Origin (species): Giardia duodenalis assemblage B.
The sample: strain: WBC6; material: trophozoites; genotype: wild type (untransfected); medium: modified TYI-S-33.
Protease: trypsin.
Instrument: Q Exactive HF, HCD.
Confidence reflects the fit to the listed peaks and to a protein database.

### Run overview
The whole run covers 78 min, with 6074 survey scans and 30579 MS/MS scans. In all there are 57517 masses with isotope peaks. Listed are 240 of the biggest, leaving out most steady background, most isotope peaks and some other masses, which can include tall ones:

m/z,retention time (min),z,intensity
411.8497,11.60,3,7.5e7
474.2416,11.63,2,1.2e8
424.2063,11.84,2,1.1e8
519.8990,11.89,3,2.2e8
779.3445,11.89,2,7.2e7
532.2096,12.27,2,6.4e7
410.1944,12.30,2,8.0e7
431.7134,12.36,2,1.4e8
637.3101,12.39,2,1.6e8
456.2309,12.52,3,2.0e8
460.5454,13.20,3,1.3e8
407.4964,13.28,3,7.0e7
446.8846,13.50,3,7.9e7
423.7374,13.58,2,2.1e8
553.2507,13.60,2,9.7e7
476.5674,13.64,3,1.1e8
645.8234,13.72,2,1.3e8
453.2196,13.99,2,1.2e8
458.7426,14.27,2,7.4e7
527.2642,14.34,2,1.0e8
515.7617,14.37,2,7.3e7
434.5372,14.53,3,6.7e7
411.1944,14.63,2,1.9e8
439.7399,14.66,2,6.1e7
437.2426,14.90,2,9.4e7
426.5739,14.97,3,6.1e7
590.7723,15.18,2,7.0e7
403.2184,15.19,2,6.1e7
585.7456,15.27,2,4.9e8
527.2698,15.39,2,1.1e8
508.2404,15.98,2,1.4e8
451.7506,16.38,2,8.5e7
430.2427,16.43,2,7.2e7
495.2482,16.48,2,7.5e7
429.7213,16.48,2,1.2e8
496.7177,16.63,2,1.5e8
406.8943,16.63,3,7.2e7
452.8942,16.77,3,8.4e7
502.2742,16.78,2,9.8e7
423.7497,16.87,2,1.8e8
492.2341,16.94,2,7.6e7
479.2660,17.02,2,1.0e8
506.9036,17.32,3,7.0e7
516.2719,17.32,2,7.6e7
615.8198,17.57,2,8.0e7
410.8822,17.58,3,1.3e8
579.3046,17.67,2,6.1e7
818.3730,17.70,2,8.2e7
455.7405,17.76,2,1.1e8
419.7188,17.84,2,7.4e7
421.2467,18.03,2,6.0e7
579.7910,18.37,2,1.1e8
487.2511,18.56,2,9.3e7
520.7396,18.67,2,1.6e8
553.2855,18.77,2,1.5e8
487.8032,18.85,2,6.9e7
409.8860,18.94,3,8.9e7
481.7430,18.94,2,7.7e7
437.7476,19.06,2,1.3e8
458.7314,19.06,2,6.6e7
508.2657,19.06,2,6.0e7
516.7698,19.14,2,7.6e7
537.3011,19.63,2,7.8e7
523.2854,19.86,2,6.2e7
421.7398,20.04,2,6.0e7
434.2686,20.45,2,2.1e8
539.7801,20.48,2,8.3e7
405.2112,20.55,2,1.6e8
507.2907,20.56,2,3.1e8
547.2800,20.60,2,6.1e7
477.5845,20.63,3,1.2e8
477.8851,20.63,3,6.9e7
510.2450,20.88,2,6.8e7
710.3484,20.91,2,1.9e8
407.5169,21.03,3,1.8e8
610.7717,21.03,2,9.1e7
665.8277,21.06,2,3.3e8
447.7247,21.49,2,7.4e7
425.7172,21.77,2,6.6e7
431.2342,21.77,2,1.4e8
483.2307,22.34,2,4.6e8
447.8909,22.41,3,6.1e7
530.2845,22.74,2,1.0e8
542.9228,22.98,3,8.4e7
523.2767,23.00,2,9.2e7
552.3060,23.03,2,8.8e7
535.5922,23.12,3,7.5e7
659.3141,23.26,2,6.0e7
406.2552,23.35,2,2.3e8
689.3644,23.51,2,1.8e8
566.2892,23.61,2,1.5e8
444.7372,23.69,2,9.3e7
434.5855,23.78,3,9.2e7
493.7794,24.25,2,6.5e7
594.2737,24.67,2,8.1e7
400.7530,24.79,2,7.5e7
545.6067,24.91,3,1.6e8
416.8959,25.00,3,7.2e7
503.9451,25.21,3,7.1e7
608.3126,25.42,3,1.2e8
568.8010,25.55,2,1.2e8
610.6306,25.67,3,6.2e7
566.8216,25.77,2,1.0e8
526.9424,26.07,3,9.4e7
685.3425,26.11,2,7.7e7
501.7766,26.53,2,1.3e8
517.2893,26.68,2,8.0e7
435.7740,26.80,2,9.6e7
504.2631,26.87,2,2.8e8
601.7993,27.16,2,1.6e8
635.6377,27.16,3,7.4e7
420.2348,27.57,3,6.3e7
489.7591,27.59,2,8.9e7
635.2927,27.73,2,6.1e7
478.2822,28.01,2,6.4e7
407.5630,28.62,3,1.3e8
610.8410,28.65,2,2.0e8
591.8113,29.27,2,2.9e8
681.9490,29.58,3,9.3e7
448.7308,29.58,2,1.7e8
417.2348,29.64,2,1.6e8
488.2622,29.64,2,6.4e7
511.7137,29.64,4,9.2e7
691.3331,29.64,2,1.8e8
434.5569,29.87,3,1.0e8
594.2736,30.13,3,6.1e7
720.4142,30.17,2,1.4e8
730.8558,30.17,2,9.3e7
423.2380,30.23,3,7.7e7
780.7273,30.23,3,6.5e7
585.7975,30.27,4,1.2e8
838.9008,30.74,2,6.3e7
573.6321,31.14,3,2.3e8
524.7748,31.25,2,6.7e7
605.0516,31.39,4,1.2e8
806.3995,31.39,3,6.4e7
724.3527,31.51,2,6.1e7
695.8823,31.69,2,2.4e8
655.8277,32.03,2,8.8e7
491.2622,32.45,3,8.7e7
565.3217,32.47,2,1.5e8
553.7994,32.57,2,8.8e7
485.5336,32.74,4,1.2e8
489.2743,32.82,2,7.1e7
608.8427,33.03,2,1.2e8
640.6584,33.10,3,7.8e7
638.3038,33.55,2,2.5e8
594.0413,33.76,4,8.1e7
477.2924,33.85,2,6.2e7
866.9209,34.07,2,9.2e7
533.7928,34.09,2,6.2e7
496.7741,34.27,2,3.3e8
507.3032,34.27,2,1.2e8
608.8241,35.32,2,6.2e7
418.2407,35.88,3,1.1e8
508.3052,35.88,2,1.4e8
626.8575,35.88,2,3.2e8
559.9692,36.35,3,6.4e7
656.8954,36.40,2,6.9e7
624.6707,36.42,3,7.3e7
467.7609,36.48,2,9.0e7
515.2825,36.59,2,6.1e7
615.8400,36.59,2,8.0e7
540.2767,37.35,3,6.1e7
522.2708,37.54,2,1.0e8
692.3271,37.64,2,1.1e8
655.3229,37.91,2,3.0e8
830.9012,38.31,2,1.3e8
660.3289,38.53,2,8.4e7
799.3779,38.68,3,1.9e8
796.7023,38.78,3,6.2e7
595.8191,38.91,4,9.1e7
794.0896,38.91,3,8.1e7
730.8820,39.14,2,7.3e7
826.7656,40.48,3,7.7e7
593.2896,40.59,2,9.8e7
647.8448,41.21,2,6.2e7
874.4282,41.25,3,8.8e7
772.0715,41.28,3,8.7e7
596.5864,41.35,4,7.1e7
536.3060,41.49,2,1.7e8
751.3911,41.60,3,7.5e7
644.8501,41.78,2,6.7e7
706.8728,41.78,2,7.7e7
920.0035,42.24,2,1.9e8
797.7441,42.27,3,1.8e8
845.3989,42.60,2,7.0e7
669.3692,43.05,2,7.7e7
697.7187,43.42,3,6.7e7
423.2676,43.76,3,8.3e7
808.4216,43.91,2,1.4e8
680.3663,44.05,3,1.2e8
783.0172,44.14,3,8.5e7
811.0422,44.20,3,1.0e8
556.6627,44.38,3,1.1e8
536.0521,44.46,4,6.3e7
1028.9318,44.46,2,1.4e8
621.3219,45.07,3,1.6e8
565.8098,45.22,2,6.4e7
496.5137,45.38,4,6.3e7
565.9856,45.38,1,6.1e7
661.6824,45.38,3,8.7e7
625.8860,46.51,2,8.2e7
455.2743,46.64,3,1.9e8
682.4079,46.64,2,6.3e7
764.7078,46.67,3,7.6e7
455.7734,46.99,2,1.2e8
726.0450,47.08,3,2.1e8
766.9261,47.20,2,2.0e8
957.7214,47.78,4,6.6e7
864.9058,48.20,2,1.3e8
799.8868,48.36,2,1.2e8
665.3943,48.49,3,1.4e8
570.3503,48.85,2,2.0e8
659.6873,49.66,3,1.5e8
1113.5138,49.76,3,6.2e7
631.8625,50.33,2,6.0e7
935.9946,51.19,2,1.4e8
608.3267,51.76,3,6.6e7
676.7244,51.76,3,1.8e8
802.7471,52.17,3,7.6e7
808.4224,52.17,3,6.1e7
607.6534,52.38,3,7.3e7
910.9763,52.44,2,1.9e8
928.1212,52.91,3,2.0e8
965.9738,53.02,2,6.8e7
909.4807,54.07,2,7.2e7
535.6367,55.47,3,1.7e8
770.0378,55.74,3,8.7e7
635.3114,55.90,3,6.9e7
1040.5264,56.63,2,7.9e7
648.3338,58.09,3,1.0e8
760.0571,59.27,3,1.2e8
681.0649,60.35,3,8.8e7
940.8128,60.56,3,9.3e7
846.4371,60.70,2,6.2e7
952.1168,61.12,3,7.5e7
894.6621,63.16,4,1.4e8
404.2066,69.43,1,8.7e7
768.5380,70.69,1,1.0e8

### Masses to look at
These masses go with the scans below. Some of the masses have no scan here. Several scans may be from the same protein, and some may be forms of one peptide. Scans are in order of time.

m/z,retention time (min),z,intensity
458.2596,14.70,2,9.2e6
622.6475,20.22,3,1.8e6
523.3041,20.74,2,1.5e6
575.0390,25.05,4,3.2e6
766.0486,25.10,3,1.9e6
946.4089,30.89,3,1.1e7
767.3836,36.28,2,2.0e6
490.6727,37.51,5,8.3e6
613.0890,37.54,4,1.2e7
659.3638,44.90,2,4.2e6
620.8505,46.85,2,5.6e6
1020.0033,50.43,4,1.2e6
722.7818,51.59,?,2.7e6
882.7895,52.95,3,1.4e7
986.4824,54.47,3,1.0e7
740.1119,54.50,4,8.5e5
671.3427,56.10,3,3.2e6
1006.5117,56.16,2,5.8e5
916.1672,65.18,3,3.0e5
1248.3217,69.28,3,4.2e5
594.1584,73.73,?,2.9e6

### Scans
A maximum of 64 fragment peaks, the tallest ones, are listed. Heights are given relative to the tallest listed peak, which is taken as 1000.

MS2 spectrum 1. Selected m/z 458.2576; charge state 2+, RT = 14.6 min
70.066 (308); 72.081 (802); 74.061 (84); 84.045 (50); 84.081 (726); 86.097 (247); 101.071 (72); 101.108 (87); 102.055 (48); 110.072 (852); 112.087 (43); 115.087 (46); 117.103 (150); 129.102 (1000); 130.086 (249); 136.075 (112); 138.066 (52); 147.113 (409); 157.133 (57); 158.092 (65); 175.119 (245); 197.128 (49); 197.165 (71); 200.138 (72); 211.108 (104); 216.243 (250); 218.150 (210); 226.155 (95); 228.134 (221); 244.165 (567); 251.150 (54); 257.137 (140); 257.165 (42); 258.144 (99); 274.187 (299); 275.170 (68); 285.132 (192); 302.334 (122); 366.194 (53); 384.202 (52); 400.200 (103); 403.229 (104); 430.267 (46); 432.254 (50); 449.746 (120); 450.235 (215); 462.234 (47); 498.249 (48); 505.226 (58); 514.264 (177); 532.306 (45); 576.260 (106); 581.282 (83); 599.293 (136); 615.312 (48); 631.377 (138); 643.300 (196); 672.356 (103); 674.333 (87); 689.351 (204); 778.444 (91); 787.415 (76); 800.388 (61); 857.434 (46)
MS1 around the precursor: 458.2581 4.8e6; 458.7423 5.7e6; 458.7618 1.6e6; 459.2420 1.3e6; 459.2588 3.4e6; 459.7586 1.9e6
Proposed peptide: HFVNTVAK [almost certain, 99%]
Matched peaks:
| m/z | ion |
|---|---|
| 129.102 | y1-H2O |
| 110.072 | immonium H |
| 72.081 | immonium V |
| 84.081 | immonium K-NH3 |
| 147.113 | y1 |
| 130.086 | y1-NH3 |
| 218.150 | y2 |
| 285.132 | b2 |
| 257.137 | a2 |
| 631.377 | y6 |
| 599.293 | b5 |
| 449.746 | prec-NH3++ |
| 258.144 | y5-NH3++ |
| 778.444 | y7 |
| 101.108 | immonium K |
| 74.061 | immonium T |
| 581.282 | b5-H2O |
| 200.138 | y2-H2O |
| 366.194 | b3-H2O |
| 384.202 | b3 |
| 498.249 | b4 |
| 462.234 | internal FVNT |
| 532.306 | y5 |

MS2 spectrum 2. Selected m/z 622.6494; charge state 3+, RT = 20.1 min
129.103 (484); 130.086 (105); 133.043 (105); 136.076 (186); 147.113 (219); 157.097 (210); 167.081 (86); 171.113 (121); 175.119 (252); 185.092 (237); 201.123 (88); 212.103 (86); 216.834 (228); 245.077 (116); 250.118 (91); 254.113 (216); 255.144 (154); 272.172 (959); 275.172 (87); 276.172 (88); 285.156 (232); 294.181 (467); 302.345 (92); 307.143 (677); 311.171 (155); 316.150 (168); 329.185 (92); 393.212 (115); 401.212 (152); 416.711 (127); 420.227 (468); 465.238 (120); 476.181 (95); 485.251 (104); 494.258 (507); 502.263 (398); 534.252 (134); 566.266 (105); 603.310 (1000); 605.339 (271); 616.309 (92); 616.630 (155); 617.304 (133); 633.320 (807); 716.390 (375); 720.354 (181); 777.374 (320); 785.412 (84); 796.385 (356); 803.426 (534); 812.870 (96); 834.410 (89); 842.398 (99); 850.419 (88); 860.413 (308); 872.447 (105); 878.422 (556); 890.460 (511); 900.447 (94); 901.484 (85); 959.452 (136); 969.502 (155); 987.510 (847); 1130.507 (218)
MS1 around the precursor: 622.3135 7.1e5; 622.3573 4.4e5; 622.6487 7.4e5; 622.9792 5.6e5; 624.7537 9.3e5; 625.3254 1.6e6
Proposed peptide: no confident match
Some peaks fit a peptide that may have been co-isolated: KSSSSGVSGTPSSLTTEPR (3+, m/z 622.32): y1 175.119, y2 272.172, y3 401.212, y4 502.263, b6 534.252, y5 603.310, b7 633.320, y6 716.390, b8 720.354, b9 777.374, y7 803.426, b10 878.422, y8 890.460, y9 987.510

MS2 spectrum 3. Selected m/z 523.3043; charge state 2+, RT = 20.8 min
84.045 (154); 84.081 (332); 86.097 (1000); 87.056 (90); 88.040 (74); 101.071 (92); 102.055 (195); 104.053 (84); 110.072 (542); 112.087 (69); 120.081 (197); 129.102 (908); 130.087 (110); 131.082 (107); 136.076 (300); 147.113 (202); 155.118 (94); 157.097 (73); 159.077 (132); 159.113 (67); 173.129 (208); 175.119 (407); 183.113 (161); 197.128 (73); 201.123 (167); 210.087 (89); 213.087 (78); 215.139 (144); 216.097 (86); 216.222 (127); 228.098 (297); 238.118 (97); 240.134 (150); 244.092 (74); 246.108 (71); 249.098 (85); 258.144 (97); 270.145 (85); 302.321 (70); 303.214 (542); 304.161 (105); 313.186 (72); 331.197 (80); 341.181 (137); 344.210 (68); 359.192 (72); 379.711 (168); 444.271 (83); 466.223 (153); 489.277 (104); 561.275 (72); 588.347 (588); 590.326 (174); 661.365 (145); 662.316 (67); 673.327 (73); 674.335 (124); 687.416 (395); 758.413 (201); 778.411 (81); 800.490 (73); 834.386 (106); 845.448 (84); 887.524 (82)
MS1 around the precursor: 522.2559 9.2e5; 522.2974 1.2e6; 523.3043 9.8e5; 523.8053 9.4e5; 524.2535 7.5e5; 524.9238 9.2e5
Proposed peptide: GTSLVGLDKR [almost certain, 99%]
Matched peaks:
| m/z | ion |
|---|---|
| 86.097 | immonium L/I |
| 588.347 | y5 |
| 303.214 | y2 |
| 175.119 | y1 |
| 687.416 | y6 |
| 84.081 | immonium K-NH3 |
| 228.098 | b3-H2O |
| 341.181 | b4-H2O |
| 159.077 | b2 |
| 131.082 | a2 |
| 444.271 | y8++ |
| 887.524 | y8 |
| 331.197 | a4 |
| 88.040 | immonium D |
| 800.490 | y7 |
| 359.192 | b4 |
| 246.108 | b3 |
| 112.087 | immonium R-NH3 |
| 344.210 | y6++ |
Looks chimeric with: LSSPATLNSR (2+, m/z 523.28): b2 201.123, y4 489.277, y5 590.326, y6 661.365, y7 758.413, y8 845.448

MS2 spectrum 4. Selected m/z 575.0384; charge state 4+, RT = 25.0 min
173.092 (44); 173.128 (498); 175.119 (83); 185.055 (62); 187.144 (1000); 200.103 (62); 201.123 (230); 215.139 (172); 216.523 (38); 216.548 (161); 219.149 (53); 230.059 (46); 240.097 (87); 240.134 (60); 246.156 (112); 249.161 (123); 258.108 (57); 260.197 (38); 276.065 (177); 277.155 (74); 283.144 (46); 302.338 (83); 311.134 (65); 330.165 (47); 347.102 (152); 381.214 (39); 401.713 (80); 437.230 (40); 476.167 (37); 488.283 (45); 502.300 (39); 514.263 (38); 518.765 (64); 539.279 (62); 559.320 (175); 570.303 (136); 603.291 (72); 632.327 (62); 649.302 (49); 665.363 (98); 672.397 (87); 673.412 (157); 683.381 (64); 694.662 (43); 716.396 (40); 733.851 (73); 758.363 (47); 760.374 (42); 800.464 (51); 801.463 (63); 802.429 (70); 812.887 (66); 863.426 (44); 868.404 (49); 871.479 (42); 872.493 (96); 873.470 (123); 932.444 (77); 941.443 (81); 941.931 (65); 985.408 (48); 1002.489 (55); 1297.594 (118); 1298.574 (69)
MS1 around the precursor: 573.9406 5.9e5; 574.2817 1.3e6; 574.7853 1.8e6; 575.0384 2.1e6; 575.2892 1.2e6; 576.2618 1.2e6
Proposed peptide: TISLEQAQKPSKDDTDSASFK isolated at M+1 [highly likely, 85%]; alternatively anything else [less likely, 15%]
Matched peaks:
| m/z | ion |
|---|---|
| 187.144 | a2 |
| 215.139 | b2 |
| 1297.594 | y12 |
| 941.443 | y17++ |
| 932.444 | y17-H2O++ |
| 277.155 | y2-NH3 |
| 812.887 | y15++ |
| 539.279 | y5 |
| 649.302 | y12++ |
| 868.404 | y16-NH3++ |
| 985.408 | y9 |
| 330.165 | internal SLE |
| 694.662 | y19+++ |
| 381.214 | y3 |

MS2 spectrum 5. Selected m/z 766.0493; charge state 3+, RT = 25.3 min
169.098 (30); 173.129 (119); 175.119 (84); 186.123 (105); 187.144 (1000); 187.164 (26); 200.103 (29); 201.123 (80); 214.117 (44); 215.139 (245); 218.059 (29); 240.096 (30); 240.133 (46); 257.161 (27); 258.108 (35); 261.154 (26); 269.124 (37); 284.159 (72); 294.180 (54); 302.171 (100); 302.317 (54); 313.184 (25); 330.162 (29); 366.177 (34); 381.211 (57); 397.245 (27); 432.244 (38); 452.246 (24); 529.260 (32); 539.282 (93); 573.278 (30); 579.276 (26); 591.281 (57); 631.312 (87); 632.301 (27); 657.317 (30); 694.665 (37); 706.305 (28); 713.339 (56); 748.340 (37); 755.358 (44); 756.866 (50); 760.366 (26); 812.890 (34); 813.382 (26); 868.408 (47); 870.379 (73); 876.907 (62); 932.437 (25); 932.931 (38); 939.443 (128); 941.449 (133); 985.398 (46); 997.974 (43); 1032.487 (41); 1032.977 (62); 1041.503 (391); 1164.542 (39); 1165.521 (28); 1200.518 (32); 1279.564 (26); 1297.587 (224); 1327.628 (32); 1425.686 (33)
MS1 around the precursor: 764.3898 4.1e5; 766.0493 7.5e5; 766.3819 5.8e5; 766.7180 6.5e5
Proposed peptide: TISLEQAQKPSKDDTDSASFK [almost certain, 99%]
Matched peaks:
| m/z | ion |
|---|---|
| 187.144 | a2 |
| 1041.503 | y19++ |
| 215.139 | b2 |
| 1297.587 | y12 |
| 941.449 | y17++ |
| 173.129 | internal IS-CO |
| 302.171 | b3 |
| 539.282 | y5 |
| 201.123 | internal IS |
| 870.379 | y8 |
| 284.159 | b3-H2O |
| 876.907 | y16++ |
| 1032.977 | y19-NH3++ |
| 381.211 | y3 |
| 713.339 | y13++ |
| 294.180 | y2 |
| 868.408 | y16-NH3++ |
| 985.398 | y9 |
| 755.358 | y7 |
| 997.974 | y18++ |
| 1032.487 | y19-H2O++ |
| 932.931 | y17-NH3++ |
| 694.665 | y19+++ |
| 258.108 | internal EQ |
| 812.890 | y15++ |
| 1425.686 | y13 |
| 1200.518 | y11 |
| 240.096 | internal EQ-H2O |
| 200.103 | internal QA |
| 330.162 | internal SLE |
| 257.161 | internal QK |
| 397.245 | b4-H2O |
| 1279.564 | y12-H2O |
| 760.366 | prec-NH3+++ |
| 932.437 | y17-H2O++ |
| 313.184 | internal KPS |
| 452.246 | y4 |

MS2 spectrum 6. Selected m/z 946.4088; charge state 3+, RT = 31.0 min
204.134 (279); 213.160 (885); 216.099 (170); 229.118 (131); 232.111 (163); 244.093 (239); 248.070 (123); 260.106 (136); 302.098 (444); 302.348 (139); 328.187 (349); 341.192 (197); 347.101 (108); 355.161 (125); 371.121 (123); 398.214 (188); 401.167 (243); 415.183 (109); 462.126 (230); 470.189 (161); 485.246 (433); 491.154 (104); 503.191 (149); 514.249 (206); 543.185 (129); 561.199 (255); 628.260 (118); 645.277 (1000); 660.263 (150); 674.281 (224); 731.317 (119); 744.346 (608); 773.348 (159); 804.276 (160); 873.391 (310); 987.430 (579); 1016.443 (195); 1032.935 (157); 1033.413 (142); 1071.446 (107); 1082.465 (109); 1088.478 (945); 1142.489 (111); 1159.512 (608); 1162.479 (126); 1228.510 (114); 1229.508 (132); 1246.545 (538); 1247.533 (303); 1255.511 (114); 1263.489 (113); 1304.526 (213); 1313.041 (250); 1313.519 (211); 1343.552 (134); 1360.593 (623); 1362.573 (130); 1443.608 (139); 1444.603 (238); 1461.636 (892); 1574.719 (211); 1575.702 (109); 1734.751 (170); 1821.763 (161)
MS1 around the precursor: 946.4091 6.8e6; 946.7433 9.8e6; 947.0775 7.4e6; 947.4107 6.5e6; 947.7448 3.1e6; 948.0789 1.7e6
Proposed peptide: VIDGEC[Carbamidomethyl]VNESC[Carbamidomethyl]ITNSATNEVC[Carbamidomethyl]SGHGK [almost certain, 99%]
Matched peaks:
| m/z | ion |
|---|---|
| 645.277 | y6 |
| 1088.478 | y10 |
| 1461.636 | y14 |
| 213.160 | b2 |
| 1360.593 | y13 |
| 744.346 | y7 |
| 1159.512 | y11 |
| 987.430 | y9 |
| 1246.545 | y12 |
| 302.098 | internal DGE |
| 485.246 | y5 |
| 328.187 | b3 |
| 873.391 | y8 |
| 204.134 | y2 |
| 1313.041 | y24++ |
| 244.093 | internal NE |
| 1444.603 | y14-NH3 |
| 462.126 | internal DGEC[Carbamidomethyl] |
| 674.281 | b6 |
| 1304.526 | y24-NH3++ |
| 1574.719 | y15 |
| 514.249 | b5 |
| 341.192 | y3 |
| 1016.443 | b9 |
| 398.214 | y4 |
| 1734.751 | y16 |
| 216.099 | internal TN |
| 232.111 | internal C[Carbamidomethyl]V-CO |
| 773.348 | b7 |
| 1032.935 | y19++ |
| 503.191 | internal EC[Carbamidomethyl]VN |
| 260.106 | internal C[Carbamidomethyl]V |
| 1343.552 | y13-NH3 |
| 229.118 | internal ID |
| 1162.479 | y21++ |
| 248.070 | internal SC[Carbamidomethyl] |
| 731.317 | y14++ |
| 1255.511 | y23++ |
| 1263.489 | b11 |
| 1142.489 | y11-NH3 |
| 415.183 | internal IDGE |
| 1082.465 | y20++ |
| 347.101 | internal GEC[Carbamidomethyl] |
| 1071.446 | y10-NH3 |
| 491.154 | internal NESC[Carbamidomethyl] |

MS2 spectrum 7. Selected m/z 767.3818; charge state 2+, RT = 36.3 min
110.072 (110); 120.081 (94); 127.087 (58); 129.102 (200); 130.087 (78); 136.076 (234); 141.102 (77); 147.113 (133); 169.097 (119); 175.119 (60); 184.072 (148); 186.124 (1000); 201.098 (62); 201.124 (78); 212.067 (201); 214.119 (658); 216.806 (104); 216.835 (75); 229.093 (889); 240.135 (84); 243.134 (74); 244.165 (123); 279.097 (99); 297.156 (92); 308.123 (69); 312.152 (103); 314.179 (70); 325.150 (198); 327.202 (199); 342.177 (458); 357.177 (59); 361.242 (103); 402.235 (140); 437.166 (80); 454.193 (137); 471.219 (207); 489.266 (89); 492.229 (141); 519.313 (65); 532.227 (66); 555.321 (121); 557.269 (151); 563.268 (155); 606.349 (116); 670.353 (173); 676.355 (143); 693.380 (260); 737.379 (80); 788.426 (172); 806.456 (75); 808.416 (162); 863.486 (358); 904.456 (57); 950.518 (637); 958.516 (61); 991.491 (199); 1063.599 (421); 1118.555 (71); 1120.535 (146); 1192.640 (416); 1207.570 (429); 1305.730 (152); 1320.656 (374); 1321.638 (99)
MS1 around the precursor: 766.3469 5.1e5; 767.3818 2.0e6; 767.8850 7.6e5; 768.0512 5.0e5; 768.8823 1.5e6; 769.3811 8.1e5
Proposed peptide: NVLSESDILASEEK [highly likely, 90%]
Matched peaks:
| m/z | ion |
|---|---|
| 186.124 | a2 |
| 214.119 | b2 |
| 1207.570 | y11 |
| 1320.656 | y12 |
| 129.102 | y1-H2O |
| 991.491 | y9 |
| 327.202 | b3 |
| 563.268 | y5 |
| 1120.535 | y10 |
| 676.355 | y6 |
| 492.229 | y4 |
| 147.113 | y1 |
| 130.087 | y1-NH3 |
| 904.456 | y8 |
Looks chimeric with: NNLELSGLSSSATLK (2+, m/z 767.41): b2 229.093, b3 342.177, y3 361.242, b4 471.219, y5 519.313, y6 606.349, y7 693.380, y8 806.456, y9 863.486, y10 950.518, y11 1063.599, y12 1192.640, y13 1305.730

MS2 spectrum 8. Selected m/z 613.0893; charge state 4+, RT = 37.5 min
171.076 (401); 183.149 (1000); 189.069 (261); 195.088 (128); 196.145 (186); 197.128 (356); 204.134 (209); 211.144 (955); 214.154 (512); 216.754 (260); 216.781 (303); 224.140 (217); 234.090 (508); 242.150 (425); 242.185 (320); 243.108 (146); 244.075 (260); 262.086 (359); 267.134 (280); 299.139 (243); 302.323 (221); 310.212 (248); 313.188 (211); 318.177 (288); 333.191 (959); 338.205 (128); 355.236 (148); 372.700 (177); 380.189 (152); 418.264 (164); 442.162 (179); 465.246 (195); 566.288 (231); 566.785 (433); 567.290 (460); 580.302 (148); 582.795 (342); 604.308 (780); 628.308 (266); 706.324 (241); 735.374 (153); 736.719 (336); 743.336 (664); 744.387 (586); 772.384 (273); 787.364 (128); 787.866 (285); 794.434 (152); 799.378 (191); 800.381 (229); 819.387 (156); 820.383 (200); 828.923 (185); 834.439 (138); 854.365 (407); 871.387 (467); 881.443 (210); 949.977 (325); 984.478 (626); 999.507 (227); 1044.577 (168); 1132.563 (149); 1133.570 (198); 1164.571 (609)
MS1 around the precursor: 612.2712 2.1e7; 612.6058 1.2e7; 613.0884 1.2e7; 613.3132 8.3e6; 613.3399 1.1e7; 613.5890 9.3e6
Proposed peptide: IKPLVNQIEIHPWHPNDATVK [highly likely, 90%]
Matched peaks:
| m/z | ion |
|---|---|
| 1164.571 | y10 |
| 744.387 | y7 |
| 582.795 | y10++ |
| 736.719 | y19+++ |
| 949.977 | y16++ |
| 242.185 | b2 |
| 772.384 | y13++ |
| 999.507 | y17++ |
| 881.443 | y8 |
| 828.923 | y14++ |
| 372.700 | y7++ |
| 418.264 | y4 |
Looks chimeric with: QLLQDYFNGK (2+, m/z 613.31): y2 204.134, b2 242.150, y3 318.177, y4 465.246, y5 628.308, y6 743.336, y7 871.387, y8 984.478

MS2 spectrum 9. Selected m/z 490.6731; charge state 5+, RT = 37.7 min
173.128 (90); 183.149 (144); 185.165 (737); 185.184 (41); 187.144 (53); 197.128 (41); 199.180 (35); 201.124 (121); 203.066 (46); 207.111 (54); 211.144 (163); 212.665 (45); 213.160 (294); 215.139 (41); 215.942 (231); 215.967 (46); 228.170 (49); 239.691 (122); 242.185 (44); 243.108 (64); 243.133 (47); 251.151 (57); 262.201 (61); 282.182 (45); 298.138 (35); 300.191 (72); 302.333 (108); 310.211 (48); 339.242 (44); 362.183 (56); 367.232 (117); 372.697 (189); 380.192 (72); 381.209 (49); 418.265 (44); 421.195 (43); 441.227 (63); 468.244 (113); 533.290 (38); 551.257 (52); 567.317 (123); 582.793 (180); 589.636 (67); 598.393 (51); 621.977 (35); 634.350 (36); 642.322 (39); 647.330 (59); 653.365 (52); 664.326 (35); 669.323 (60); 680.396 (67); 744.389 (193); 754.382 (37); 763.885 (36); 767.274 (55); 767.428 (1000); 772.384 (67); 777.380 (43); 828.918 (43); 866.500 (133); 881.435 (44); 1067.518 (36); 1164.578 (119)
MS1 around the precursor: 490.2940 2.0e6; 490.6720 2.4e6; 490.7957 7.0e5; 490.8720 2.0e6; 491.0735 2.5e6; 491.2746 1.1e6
The same neutral mass as scan 8, in a different charge state and at about the same time. Shared peaks include scan 8's y4, y7, y7++, y8, y10, y10++, y13++ and y14++.
Proposed peptide: IKPLVNQIEIHPWHPNDATVK [almost certain, 99%]
Matched peaks:
| m/z | ion |
|---|---|
| 744.389 | y7 |
| 372.697 | y7++ |
| 582.793 | y10++ |
| 201.124 | y4-NH3++ |
| 1164.578 | y10 |
| 380.192 | internal EIH |
| 772.384 | y13++ |
| 441.227 | y8++ |
| 647.330 | y6 |
| 362.183 | internal EIH-H2O |
| 228.170 | y2-H2O |
| 310.211 | internal PLV |
| 418.265 | y4 |
| 242.185 | b2 |
| 881.435 | y8 |
| 339.242 | b3 |
| 828.918 | y14++ |
| 421.195 | internal HPW |
| 642.322 | y11-H2O++ |
| 533.290 | y5 |
| 1067.518 | y9 |
| 763.885 | y13-NH3++ |

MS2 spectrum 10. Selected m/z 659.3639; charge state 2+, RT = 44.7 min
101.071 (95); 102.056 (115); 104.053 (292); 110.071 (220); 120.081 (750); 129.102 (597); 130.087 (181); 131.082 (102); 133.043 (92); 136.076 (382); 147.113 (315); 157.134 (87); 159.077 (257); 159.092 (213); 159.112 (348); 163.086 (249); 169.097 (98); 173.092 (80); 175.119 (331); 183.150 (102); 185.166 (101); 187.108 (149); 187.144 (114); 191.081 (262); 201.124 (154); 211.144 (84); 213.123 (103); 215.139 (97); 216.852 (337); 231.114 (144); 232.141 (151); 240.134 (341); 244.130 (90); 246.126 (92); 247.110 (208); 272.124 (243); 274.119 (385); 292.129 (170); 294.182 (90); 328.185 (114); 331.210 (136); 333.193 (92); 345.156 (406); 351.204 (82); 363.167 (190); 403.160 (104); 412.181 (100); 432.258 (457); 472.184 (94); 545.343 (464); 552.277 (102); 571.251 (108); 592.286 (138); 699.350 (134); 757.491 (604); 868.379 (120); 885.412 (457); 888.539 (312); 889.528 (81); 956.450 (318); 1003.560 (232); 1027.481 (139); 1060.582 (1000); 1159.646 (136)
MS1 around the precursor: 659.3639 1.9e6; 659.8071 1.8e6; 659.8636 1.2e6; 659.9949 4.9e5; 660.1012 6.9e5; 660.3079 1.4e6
Proposed peptide: ASVGDMVLITVGR [almost certain, 99%]
Matched peaks:
| m/z | ion |
|---|---|
| 1060.582 | y10 |
| 757.491 | y7 |
| 545.343 | y5 |
| 432.258 | y4 |
| 240.134 | b3-H2O |
| 175.119 | y1 |
| 888.539 | y8 |
| 104.053 | immonium M |
| 159.077 | b2 |
| 272.124 | internal VGD |
| 1003.560 | y9 |
| 232.141 | y2 |
| 331.210 | y3 |
| 1159.646 | y11 |
| 131.082 | a2 |
| 412.181 | b5-H2O |
| 244.130 | internal SVG |

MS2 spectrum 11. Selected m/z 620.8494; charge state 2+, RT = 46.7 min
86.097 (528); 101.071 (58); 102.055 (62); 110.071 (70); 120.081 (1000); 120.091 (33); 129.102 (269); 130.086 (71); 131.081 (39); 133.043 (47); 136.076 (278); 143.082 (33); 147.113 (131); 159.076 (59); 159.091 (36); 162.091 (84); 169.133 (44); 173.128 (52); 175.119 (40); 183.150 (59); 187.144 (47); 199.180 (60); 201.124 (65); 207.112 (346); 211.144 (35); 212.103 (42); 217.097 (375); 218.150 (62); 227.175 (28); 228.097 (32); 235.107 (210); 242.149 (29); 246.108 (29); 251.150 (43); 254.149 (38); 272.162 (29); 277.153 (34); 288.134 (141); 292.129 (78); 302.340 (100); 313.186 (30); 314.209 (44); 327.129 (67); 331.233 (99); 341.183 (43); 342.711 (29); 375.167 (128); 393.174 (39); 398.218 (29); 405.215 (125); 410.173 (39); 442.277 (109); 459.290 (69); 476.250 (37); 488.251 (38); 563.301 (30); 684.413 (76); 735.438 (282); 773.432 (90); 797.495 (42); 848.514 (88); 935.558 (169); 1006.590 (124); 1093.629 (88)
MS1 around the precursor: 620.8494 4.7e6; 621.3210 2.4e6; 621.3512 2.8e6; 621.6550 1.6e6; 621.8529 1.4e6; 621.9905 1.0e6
Proposed peptide: FSASIIYQLAK [almost certain, 99%]
Matched peaks:
| m/z | ion |
|---|---|
| 120.081 | immonium F |
| 86.097 | immonium L/I |
| 217.097 | b2-H2O |
| 207.112 | a2 |
| 735.438 | y6 |
| 136.076 | immonium Y |
| 129.102 | y1-H2O |
| 235.107 | b2 |
| 935.558 | y8 |
| 288.134 | b3-H2O |
| 147.113 | y1 |
| 375.167 | b4-H2O |
| 405.215 | internal IYQ |
| 1006.590 | y9 |
| 331.233 | y3 |
| 1093.629 | y10 |
| 848.514 | y7 |
| 292.129 | internal YQ |
| 130.086 | y1-NH3 |
| 459.290 | y4 |
| 201.124 | y2-NH3 |
| 218.150 | y2 |
| 199.180 | internal II-CO |
| 159.076 | internal SA |
| 101.071 | immonium Q |
| 314.209 | y3-NH3 |
| 393.174 | b4 |
| 131.081 | internal SA-CO |
| 254.149 | internal ASI-H2O |
| 488.251 | b5-H2O |
| 476.250 | internal YQLA |
| 277.153 | internal IY |
| 228.097 | internal SAS-H2O |
| 313.186 | internal QLA |
| 246.108 | internal SAS |
| 242.149 | internal QL |
| 272.162 | internal ASI |
| 227.175 | internal II |

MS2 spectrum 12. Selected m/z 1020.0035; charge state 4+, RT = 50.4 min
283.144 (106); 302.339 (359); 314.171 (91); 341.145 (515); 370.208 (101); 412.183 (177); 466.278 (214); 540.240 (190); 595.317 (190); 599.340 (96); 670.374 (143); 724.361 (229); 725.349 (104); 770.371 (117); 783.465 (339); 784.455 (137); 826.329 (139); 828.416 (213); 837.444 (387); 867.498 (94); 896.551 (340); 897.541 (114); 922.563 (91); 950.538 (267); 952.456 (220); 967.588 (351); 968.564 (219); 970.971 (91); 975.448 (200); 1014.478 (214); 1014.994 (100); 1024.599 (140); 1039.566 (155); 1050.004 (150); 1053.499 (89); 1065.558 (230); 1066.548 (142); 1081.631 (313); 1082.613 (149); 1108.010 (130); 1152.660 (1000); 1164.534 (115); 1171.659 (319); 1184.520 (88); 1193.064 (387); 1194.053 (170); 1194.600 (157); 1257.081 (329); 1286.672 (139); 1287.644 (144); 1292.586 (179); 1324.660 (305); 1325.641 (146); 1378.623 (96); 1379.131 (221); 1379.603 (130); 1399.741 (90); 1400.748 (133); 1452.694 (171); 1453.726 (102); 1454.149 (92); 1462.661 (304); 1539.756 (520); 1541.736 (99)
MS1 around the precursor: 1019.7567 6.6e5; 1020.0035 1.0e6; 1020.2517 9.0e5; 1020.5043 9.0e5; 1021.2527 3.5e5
Proposed peptide: VKELEALLAGGAPAGDAGAGNDASSTNVSQMQDILEEYKR isolated at M+1 [almost certain, 99%]
Matched peaks:
| m/z | ion |
|---|---|
| 1152.660 | b12 |
| 1539.756 | y12 |
| 341.145 | internal PAGD |
| 837.444 | y6 |
| 1193.064 | y21++ |
| 967.588 | b9 |
| 896.551 | b8 |
| 783.465 | b7 |
| 1257.081 | y23++ |
| 1081.631 | b11 |
| 1324.660 | y10 |
| 1462.661 | y28++ |
| 950.538 | y7 |
| 1065.558 | y8 |
| 724.361 | y5 |
| 1379.131 | y26++ isotope |
| 466.278 | y3 |
| 1014.478 | y17++ |
| 975.448 | y28+++ |
| 595.317 | y4 |
| 1292.586 | y24++ |
| 412.183 | internal PAGDA |
| 1452.694 | y11 |
| 1050.004 | y18++ |
| 670.374 | b6 |
| 1024.599 | b10 |
| 770.371 | y12++ |
| 1164.534 | y20++ |
| 599.340 | b5 |
| 1378.623 | y26++ |
| 1454.149 | y28-NH3++ |
| 314.171 | internal LEA |
| 970.971 | y16++ |
| 1184.520 | y21-NH3++ |

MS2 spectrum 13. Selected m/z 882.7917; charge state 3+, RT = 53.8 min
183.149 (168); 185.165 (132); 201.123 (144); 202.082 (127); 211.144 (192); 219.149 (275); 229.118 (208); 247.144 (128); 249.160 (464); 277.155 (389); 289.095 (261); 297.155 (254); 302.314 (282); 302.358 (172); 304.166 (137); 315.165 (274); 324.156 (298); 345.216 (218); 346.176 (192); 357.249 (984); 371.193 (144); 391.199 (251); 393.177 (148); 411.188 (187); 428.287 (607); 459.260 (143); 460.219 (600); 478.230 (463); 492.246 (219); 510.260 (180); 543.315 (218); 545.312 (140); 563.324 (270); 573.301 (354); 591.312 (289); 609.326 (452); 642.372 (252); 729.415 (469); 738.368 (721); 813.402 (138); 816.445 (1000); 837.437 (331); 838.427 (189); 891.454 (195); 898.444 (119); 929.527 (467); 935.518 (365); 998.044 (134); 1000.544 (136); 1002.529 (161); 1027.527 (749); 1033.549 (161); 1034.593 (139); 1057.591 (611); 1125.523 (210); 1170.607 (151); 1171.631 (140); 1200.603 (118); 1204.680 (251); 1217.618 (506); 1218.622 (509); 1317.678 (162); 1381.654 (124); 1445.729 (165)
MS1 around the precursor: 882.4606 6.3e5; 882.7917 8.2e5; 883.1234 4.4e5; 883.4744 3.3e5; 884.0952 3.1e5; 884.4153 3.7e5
Proposed peptide: YINSLPPESVVEVC[Carbamidomethyl]GALSSVDAPIK isolated at M+2 [almost certain, 99%]
Matched peaks:
| m/z | ion |
|---|---|
| 816.445 | y8 |
| 357.249 | y3 |
| 1027.527 | y20++ |
| 1057.591 | y11 |
| 428.287 | y4 |
| 460.219 | b4-H2O |
| 1218.622 | y12 isotope |
| 1217.618 | y12 |
| 729.415 | y7 |
| 929.527 | y9 |
| 249.160 | a2 |
| 478.230 | b4 |
| 609.326 | internal PPESVV |
| 277.155 | b2 |
| 573.301 | b5-H2O |
| 324.156 | internal PPE |
| 591.312 | b5 |
| 315.165 | internal INS |
| 289.095 | internal C[Carbamidomethyl]GA |
| 297.155 | internal INS-H2O |
| 391.199 | b3 |
| 543.315 | y5 |
| 229.118 | internal VE |
| 211.144 | internal LP |
| 411.188 | internal PPES |
| 510.260 | internal PPESV |
| 183.149 | internal LP-CO |
| 1445.729 | y14 |
| 201.123 | internal SL |
| 202.082 | internal NS |
| 1200.603 | y12-NH3 |

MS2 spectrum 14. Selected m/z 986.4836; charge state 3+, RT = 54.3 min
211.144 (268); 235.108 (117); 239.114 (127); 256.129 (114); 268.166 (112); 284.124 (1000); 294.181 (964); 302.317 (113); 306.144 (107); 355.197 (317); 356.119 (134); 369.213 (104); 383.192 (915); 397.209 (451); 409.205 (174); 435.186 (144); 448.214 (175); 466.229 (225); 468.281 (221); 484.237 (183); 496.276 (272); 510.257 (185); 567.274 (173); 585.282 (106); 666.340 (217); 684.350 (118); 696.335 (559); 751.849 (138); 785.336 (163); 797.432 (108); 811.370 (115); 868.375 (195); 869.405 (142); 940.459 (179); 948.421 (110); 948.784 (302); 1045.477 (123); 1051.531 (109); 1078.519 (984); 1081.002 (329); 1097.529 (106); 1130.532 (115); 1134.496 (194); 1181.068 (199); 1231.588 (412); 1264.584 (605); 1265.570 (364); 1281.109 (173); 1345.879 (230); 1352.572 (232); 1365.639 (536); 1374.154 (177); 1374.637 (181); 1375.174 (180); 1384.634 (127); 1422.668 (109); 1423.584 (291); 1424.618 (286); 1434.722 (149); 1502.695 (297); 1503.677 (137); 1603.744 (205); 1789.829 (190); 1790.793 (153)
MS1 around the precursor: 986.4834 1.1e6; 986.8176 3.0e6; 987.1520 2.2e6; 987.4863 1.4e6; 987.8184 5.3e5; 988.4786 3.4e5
Proposed peptide: IPGEVTTVANSVWTHTGEPLGDWTDFK [almost certain, 99%]
Matched peaks:
| m/z | ion |
|---|---|
| 284.124 | internal PGE |
| 1078.519 | y9 |
| 294.181 | y2 |
| 383.192 | internal PGEV |
| 1264.584 | y11 |
| 696.335 | y5 |
| 1365.639 | y12 |
| 397.209 | b4 |
| 1231.588 | y22++ |
| 1081.002 | y19++ |
| 948.784 | y26+++ |
| 1502.695 | y13 |
| 496.276 | b5 |
| 211.144 | b2 |
| 468.281 | a5 |
| 1603.744 | y14 |
| 1181.068 | y21++ |
| 868.375 | y7 |
| 1789.829 | y15 |
| 510.257 | y4 |
| 484.237 | internal PGEVT |
| 940.459 | b18++ |
| 1374.154 | y25++ |
| 409.205 | y3 |
| 1281.109 | y23++ |
| 751.849 | y13++ |
| 239.114 | internal TH |
| 1045.477 | y18++ |
| 1130.532 | y20++ |
| 811.370 | y6 |
| 268.166 | b3 |
| 1051.531 | b11-H2O |
| 1422.668 | y26++ |
| 797.432 | b8 |
| 369.213 | a4 |

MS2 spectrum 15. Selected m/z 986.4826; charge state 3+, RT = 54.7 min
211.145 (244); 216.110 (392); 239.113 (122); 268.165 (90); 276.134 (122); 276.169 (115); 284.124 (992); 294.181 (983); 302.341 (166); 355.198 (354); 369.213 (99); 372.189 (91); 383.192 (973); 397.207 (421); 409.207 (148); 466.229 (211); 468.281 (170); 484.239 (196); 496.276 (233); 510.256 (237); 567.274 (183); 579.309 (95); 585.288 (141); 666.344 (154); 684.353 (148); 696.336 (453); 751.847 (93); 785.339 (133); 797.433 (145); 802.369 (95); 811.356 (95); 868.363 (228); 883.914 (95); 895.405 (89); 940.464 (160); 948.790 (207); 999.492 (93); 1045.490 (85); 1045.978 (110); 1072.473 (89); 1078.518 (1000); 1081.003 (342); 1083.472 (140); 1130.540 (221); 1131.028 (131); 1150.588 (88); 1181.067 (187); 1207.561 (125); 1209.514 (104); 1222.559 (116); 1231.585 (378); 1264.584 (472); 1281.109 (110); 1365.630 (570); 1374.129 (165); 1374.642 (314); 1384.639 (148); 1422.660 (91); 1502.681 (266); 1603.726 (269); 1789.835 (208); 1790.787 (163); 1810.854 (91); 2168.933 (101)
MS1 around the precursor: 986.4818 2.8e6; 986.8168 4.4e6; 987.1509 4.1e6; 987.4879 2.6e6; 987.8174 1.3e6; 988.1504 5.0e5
The same precursor as scan 14 and at about the same time. Recurring here: that scan's y19++, y20++, y21++, y22++, y23++, y25++, y26++ and y26+++.
Proposed peptide: IPGEVTTVANSVWTHTGEPLGDWTDFK [almost certain, 99%]
Matched peaks:
| m/z | ion |
|---|---|
| 1078.518 | y9 |
| 284.124 | internal PGE |
| 294.181 | y2 |
| 383.192 | internal PGEV |
| 1365.630 | y12 |
| 1264.584 | y11 |
| 696.336 | y5 |
| 397.207 | b4 |
| 1231.585 | y22++ |
| 1081.003 | y19++ |
| 1374.642 | y25++ isotope |
| 1603.726 | y14 |
| 1502.681 | y13 |
| 211.145 | b2 |
| 510.256 | y4 |
| 496.276 | b5 |
| 1130.540 | y20++ |
| 1789.835 | y15 |
| 948.790 | y26+++ |
| 484.239 | internal PGEVT |
| 1181.067 | y21++ |
| 468.281 | a5 |
| 1374.129 | y25++ |
| 940.464 | b18++ |
| 409.207 | y3 |
| 797.433 | b8 |
| 585.288 | internal PGEVTT |
| 1207.561 | y10 |
| 239.113 | internal TH |
| 1222.559 | y22-H2O++ |
| 276.169 | y2-H2O |
| 1281.109 | y23++ |
| 369.213 | a4 |
| 802.369 | y14++ |
| 811.356 | y6 |
| 579.309 | b6-H2O |
| 751.847 | y13++ |
| 372.189 | internal VANS |
| 1422.660 | y26++ |
| 268.165 | b3 |
| 1072.473 | y19-NH3++ |
| 895.405 | y15++ |
| 1150.588 | b12-H2O |
| 1045.490 | y18++ |

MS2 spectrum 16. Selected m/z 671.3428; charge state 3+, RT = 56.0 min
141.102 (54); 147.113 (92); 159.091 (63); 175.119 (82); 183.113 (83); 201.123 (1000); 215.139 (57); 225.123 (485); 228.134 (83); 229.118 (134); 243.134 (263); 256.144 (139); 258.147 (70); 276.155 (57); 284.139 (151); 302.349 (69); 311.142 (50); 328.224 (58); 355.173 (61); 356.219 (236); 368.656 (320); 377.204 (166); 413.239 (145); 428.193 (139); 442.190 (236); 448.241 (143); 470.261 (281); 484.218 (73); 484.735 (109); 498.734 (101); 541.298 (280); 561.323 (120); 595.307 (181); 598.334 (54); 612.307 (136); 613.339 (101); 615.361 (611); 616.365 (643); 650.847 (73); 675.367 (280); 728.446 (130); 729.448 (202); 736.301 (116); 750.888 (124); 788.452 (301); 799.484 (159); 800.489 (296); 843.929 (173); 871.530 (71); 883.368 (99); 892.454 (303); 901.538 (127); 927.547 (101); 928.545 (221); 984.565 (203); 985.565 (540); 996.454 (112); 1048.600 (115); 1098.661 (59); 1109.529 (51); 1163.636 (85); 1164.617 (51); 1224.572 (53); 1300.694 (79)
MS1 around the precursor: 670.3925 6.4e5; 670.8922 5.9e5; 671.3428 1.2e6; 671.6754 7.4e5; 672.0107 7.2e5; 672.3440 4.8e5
Proposed peptide: DLPWAEHDFLLNLATEK [almost certain, 99%]
Matched peaks:
| m/z | ion |
|---|---|
| 201.123 | a2 |
| 892.454 | y15++ |
| 788.452 | y7 |
| 675.367 | y6 |
| 595.307 | y15+++ |
| 843.929 | y14++ |
| 377.204 | y3 |
| 448.241 | y4 |
| 229.118 | b2 |
| 901.538 | y8 |
| 750.888 | y13++ |
| 561.323 | y5 |
| 736.301 | internal PWAEHD |
| 1048.600 | y9 |
| 147.113 | y1 |
| 1163.636 | y10 |
| 1300.694 | y11 |
| 484.218 | internal PWAE |
| 650.847 | y11++ |
| 258.147 | y2-H2O |
| 159.091 | immonium W |
| 276.155 | y2 |
| 1224.572 | b10 |

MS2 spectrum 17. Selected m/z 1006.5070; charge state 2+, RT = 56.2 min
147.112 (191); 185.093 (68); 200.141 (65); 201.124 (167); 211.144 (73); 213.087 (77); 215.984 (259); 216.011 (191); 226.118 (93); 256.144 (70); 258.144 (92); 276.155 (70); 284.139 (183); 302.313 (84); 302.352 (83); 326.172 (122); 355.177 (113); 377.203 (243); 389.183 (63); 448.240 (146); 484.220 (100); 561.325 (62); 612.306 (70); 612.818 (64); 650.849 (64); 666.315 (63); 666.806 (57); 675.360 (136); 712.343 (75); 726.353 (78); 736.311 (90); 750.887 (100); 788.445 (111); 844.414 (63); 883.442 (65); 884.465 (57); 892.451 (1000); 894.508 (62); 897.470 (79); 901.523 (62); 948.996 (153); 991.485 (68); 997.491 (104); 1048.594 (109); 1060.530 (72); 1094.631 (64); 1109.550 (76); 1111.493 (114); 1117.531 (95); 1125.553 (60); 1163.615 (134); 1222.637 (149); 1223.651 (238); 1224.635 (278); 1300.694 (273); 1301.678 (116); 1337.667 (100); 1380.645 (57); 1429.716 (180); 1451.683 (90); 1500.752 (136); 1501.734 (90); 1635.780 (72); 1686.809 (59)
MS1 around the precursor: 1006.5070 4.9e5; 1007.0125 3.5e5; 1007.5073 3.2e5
The same neutral mass as scan 16, in a different charge state and at about the same time. The peaks in common include scan 16's y7, y8, y9, y10, y11, y11++, y13++ and y15++.
Proposed peptide: DLPWAEHDFLLNLATEK [almost certain, 99%]
Matched peaks:
| m/z | ion |
|---|---|
| 892.451 | y15++ |
| 1300.694 | y11 |
| 377.203 | y3 |
| 147.112 | y1 |
| 284.139 | internal PW |
| 1429.716 | y12 |
| 201.124 | a2 |
| 948.996 | y16++ |
| 448.240 | y4 |
| 675.360 | y6 |
| 1500.752 | y13 |
| 1163.615 | y10 |
| 326.172 | b3 |
| 1111.493 | b9 |
| 355.177 | internal PWA |
| 788.445 | y7 |
| 1048.594 | y9 |
| 997.491 | prec-H2O++ |
| 484.220 | internal PWAE |
| 750.887 | y13++ |
| 1337.667 | b11 |
| 258.144 | y2-H2O |
| 1451.683 | b12 |
| 726.353 | b12++ |
| 712.343 | b6 |
| 211.144 | internal LP |
| 276.155 | y2 |
| 256.144 | internal PW-CO |
| 883.442 | y15-H2O++ |
| 650.849 | y11++ |
| 901.523 | y8 |
| 561.325 | y5 |

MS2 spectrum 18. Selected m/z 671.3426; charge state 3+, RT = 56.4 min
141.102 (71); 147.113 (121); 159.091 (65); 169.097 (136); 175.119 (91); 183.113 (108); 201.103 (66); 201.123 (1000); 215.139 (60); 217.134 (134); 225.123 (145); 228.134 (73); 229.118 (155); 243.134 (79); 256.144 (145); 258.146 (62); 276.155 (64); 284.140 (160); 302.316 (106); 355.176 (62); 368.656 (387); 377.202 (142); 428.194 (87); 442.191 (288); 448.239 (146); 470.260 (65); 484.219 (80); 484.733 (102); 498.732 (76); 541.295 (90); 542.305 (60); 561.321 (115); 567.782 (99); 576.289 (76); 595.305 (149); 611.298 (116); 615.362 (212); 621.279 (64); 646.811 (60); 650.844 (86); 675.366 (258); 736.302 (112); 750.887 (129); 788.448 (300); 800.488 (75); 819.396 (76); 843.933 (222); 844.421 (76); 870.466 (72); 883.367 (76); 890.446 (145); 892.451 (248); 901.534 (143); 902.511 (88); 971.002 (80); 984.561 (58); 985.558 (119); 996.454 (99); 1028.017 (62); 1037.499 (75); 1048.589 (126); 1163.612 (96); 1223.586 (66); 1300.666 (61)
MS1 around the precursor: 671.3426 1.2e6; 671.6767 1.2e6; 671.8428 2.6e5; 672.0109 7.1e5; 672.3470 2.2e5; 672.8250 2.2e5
The same precursor as scan 16 and at about the same time. The peaks in common include that scan's y7, y8, y9, y11++, y13++, y14++, y15++ and y15+++.
Proposed peptide: DLPWAEHDFLLNLATEK [almost certain, 99%]
Matched peaks:
| m/z | ion |
|---|---|
| 201.123 | a2 |
| 788.448 | y7 |
| 675.366 | y6 |
| 892.451 | y15++ |
| 843.933 | y14++ |
| 284.140 | internal PW |
| 229.118 | b2 |
| 595.305 | y15+++ |
| 448.239 | y4 |
| 256.144 | internal PW-CO |
| 901.534 | y8 |
| 377.202 | y3 |
| 750.887 | y13++ |
| 1048.589 | y9 |
| 147.113 | y1 |
| 561.321 | y5 |
| 736.302 | internal PWAEHD |
| 650.844 | y11++ |
| 484.219 | internal PWAE |
| 228.134 | internal LN |
| 159.091 | immonium W |
| 276.155 | y2 |
| 621.279 | internal PWAEH |
| 258.146 | y2-H2O |
| 355.176 | internal PWA |

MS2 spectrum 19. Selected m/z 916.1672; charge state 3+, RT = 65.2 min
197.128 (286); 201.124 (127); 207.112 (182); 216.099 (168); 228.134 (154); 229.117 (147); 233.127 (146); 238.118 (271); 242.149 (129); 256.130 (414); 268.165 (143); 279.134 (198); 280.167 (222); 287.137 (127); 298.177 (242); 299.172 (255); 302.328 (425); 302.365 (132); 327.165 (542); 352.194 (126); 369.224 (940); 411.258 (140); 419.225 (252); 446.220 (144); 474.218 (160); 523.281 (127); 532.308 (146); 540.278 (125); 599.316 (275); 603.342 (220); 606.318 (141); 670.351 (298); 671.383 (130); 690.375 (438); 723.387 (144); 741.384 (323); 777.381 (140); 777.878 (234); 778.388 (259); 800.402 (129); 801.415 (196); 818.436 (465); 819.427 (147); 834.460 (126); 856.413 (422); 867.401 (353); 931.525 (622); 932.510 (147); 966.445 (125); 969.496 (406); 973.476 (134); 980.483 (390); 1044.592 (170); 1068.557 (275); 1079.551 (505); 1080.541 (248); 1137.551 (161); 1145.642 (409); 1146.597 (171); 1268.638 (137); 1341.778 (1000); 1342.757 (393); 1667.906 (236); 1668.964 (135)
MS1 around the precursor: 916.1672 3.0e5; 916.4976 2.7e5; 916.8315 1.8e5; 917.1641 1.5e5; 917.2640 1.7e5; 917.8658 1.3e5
Proposed peptide: AYSQAFQALVPSAAPVTLLQSALNASK [highly likely, 90%]
Matched peaks:
| m/z | ion |
|---|---|
| 1341.778 | y13 |
| 931.525 | y9 |
| 327.165 | internal PSAA |
| 1079.551 | b10 |
| 818.436 | y8 |
| 690.375 | y7 |
| 256.130 | internal PSA |
| 1145.642 | y11 |
| 980.483 | b9 |
| 867.401 | b8 |
| 238.118 | internal PSA-H2O |
| 299.172 | internal ALN |
| 419.225 | y4 |
| 298.177 | internal PVT |
| 1667.906 | y17 |
| 280.167 | internal PVT-H2O |
| 603.342 | y6 |
| 801.415 | y8-NH3 |
| 207.112 | a2 |
| 1044.592 | y10 |
| 532.308 | y5 |
| 268.165 | internal APV |
| 411.258 | internal PVTL |
| 671.383 | y13++ |
| 834.460 | y17++ |

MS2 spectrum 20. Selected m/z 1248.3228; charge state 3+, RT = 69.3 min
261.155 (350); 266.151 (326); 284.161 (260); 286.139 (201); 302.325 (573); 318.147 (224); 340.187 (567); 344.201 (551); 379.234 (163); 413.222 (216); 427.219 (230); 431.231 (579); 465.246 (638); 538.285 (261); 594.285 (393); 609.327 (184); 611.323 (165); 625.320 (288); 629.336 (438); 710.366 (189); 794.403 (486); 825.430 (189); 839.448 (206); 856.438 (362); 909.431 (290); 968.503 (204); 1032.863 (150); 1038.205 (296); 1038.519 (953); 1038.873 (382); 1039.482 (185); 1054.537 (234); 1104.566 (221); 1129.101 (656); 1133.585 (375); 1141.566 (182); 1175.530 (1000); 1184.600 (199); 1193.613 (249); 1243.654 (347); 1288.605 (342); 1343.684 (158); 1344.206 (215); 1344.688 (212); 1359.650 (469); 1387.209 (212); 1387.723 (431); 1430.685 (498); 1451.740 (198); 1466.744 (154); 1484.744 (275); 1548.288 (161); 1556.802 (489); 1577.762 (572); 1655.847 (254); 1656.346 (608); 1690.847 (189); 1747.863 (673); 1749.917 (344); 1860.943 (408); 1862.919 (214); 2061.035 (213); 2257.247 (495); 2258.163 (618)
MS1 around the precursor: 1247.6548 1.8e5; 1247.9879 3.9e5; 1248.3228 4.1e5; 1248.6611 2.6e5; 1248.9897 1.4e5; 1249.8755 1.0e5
Proposed peptide: LMVSPTPLESSLTQPVSILGLFAAIHEDSIEGFNK isolated at M+2 [almost certain, 99%]
Matched peaks:
| m/z | ion |
|---|---|
| 1175.530 | y10 |
| 1747.863 | y16 |
| 1129.101 | y21++ |
| 465.246 | y4 |
| 1656.346 | y31++ isotope |
| 431.231 | b4 |
| 1577.762 | y14 |
| 340.187 | internal PLE |
| 344.201 | b3 |
| 1430.685 | y13 |
| 1556.802 | y29++ |
| 794.403 | y7 |
| 1359.650 | y12 |
| 629.336 | b6 |
| 1860.943 | y17 |
| 594.285 | y5 |
| 261.155 | y2 |
| 1243.654 | y23++ |
| 1749.917 | b17-H2O |
| 1288.605 | y11 |
| 266.151 | internal VSP-H2O |
| 909.431 | y8 |
| 625.320 | internal PTPLES |
| 1484.744 | b14 |
| 538.285 | internal PTPLE |
| 284.161 | internal VSP |
| 1655.847 | y31++ |
| 427.219 | internal PLES |
| 318.147 | internal MVS |
| 413.222 | b4-H2O |
| 2061.035 | y19 |
| 1387.209 | y26++ |
| 968.503 | b9 |
| 286.139 | internal SPT |
| 1184.600 | y22-NH3++ |
| 1451.740 | y27++ |
| 1690.847 | y15 |
| 611.323 | b6-H2O |
| 1548.288 | y29-NH3++ |
| 1343.684 | y25++ |
| 1466.744 | b14-H2O |

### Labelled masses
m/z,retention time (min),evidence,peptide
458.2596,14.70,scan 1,HFVNTVAK
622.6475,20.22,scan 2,unassigned
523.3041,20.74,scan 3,GTSLVGLDKR
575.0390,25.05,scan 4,TISLEQAQKPSKDDTDSASFK isolated at M+1
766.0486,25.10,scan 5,TISLEQAQKPSKDDTDSASFK
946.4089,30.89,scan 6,VIDGEC[Carbamidomethyl]VNESC[Carbamidomethyl]ITNSATNEVC[Carbamidomethyl]SGHGK
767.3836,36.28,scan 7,NVLSESDILASEEK
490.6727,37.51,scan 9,IKPLVNQIEIHPWHPNDATVK
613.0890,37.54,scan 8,IKPLVNQIEIHPWHPNDATVK
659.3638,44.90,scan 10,ASVGDMVLITVGR
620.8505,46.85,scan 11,FSASIIYQLAK
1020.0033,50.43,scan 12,VKELEALLAGGAPAGDAGAGNDASSTNVSQMQDILEEYKR isolated at M+1
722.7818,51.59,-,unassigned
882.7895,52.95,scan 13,YINSLPPESVVEVC[Carbamidomethyl]GALSSVDAPIK isolated at M+2
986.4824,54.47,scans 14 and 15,IPGEVTTVANSVWTHTGEPLGDWTDFK
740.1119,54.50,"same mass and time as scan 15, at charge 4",IPGEVTTVANSVWTHTGEPLGDWTDFK
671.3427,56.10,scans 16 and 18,DLPWAEHDFLLNLATEK
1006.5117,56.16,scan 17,DLPWAEHDFLLNLATEK
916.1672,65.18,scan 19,AYSQAFQALVPSAAPVTLLQSALNASK
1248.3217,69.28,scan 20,LMVSPTPLESSLTQPVSILGLFAAIHEDSIEGFNK isolated at M+2
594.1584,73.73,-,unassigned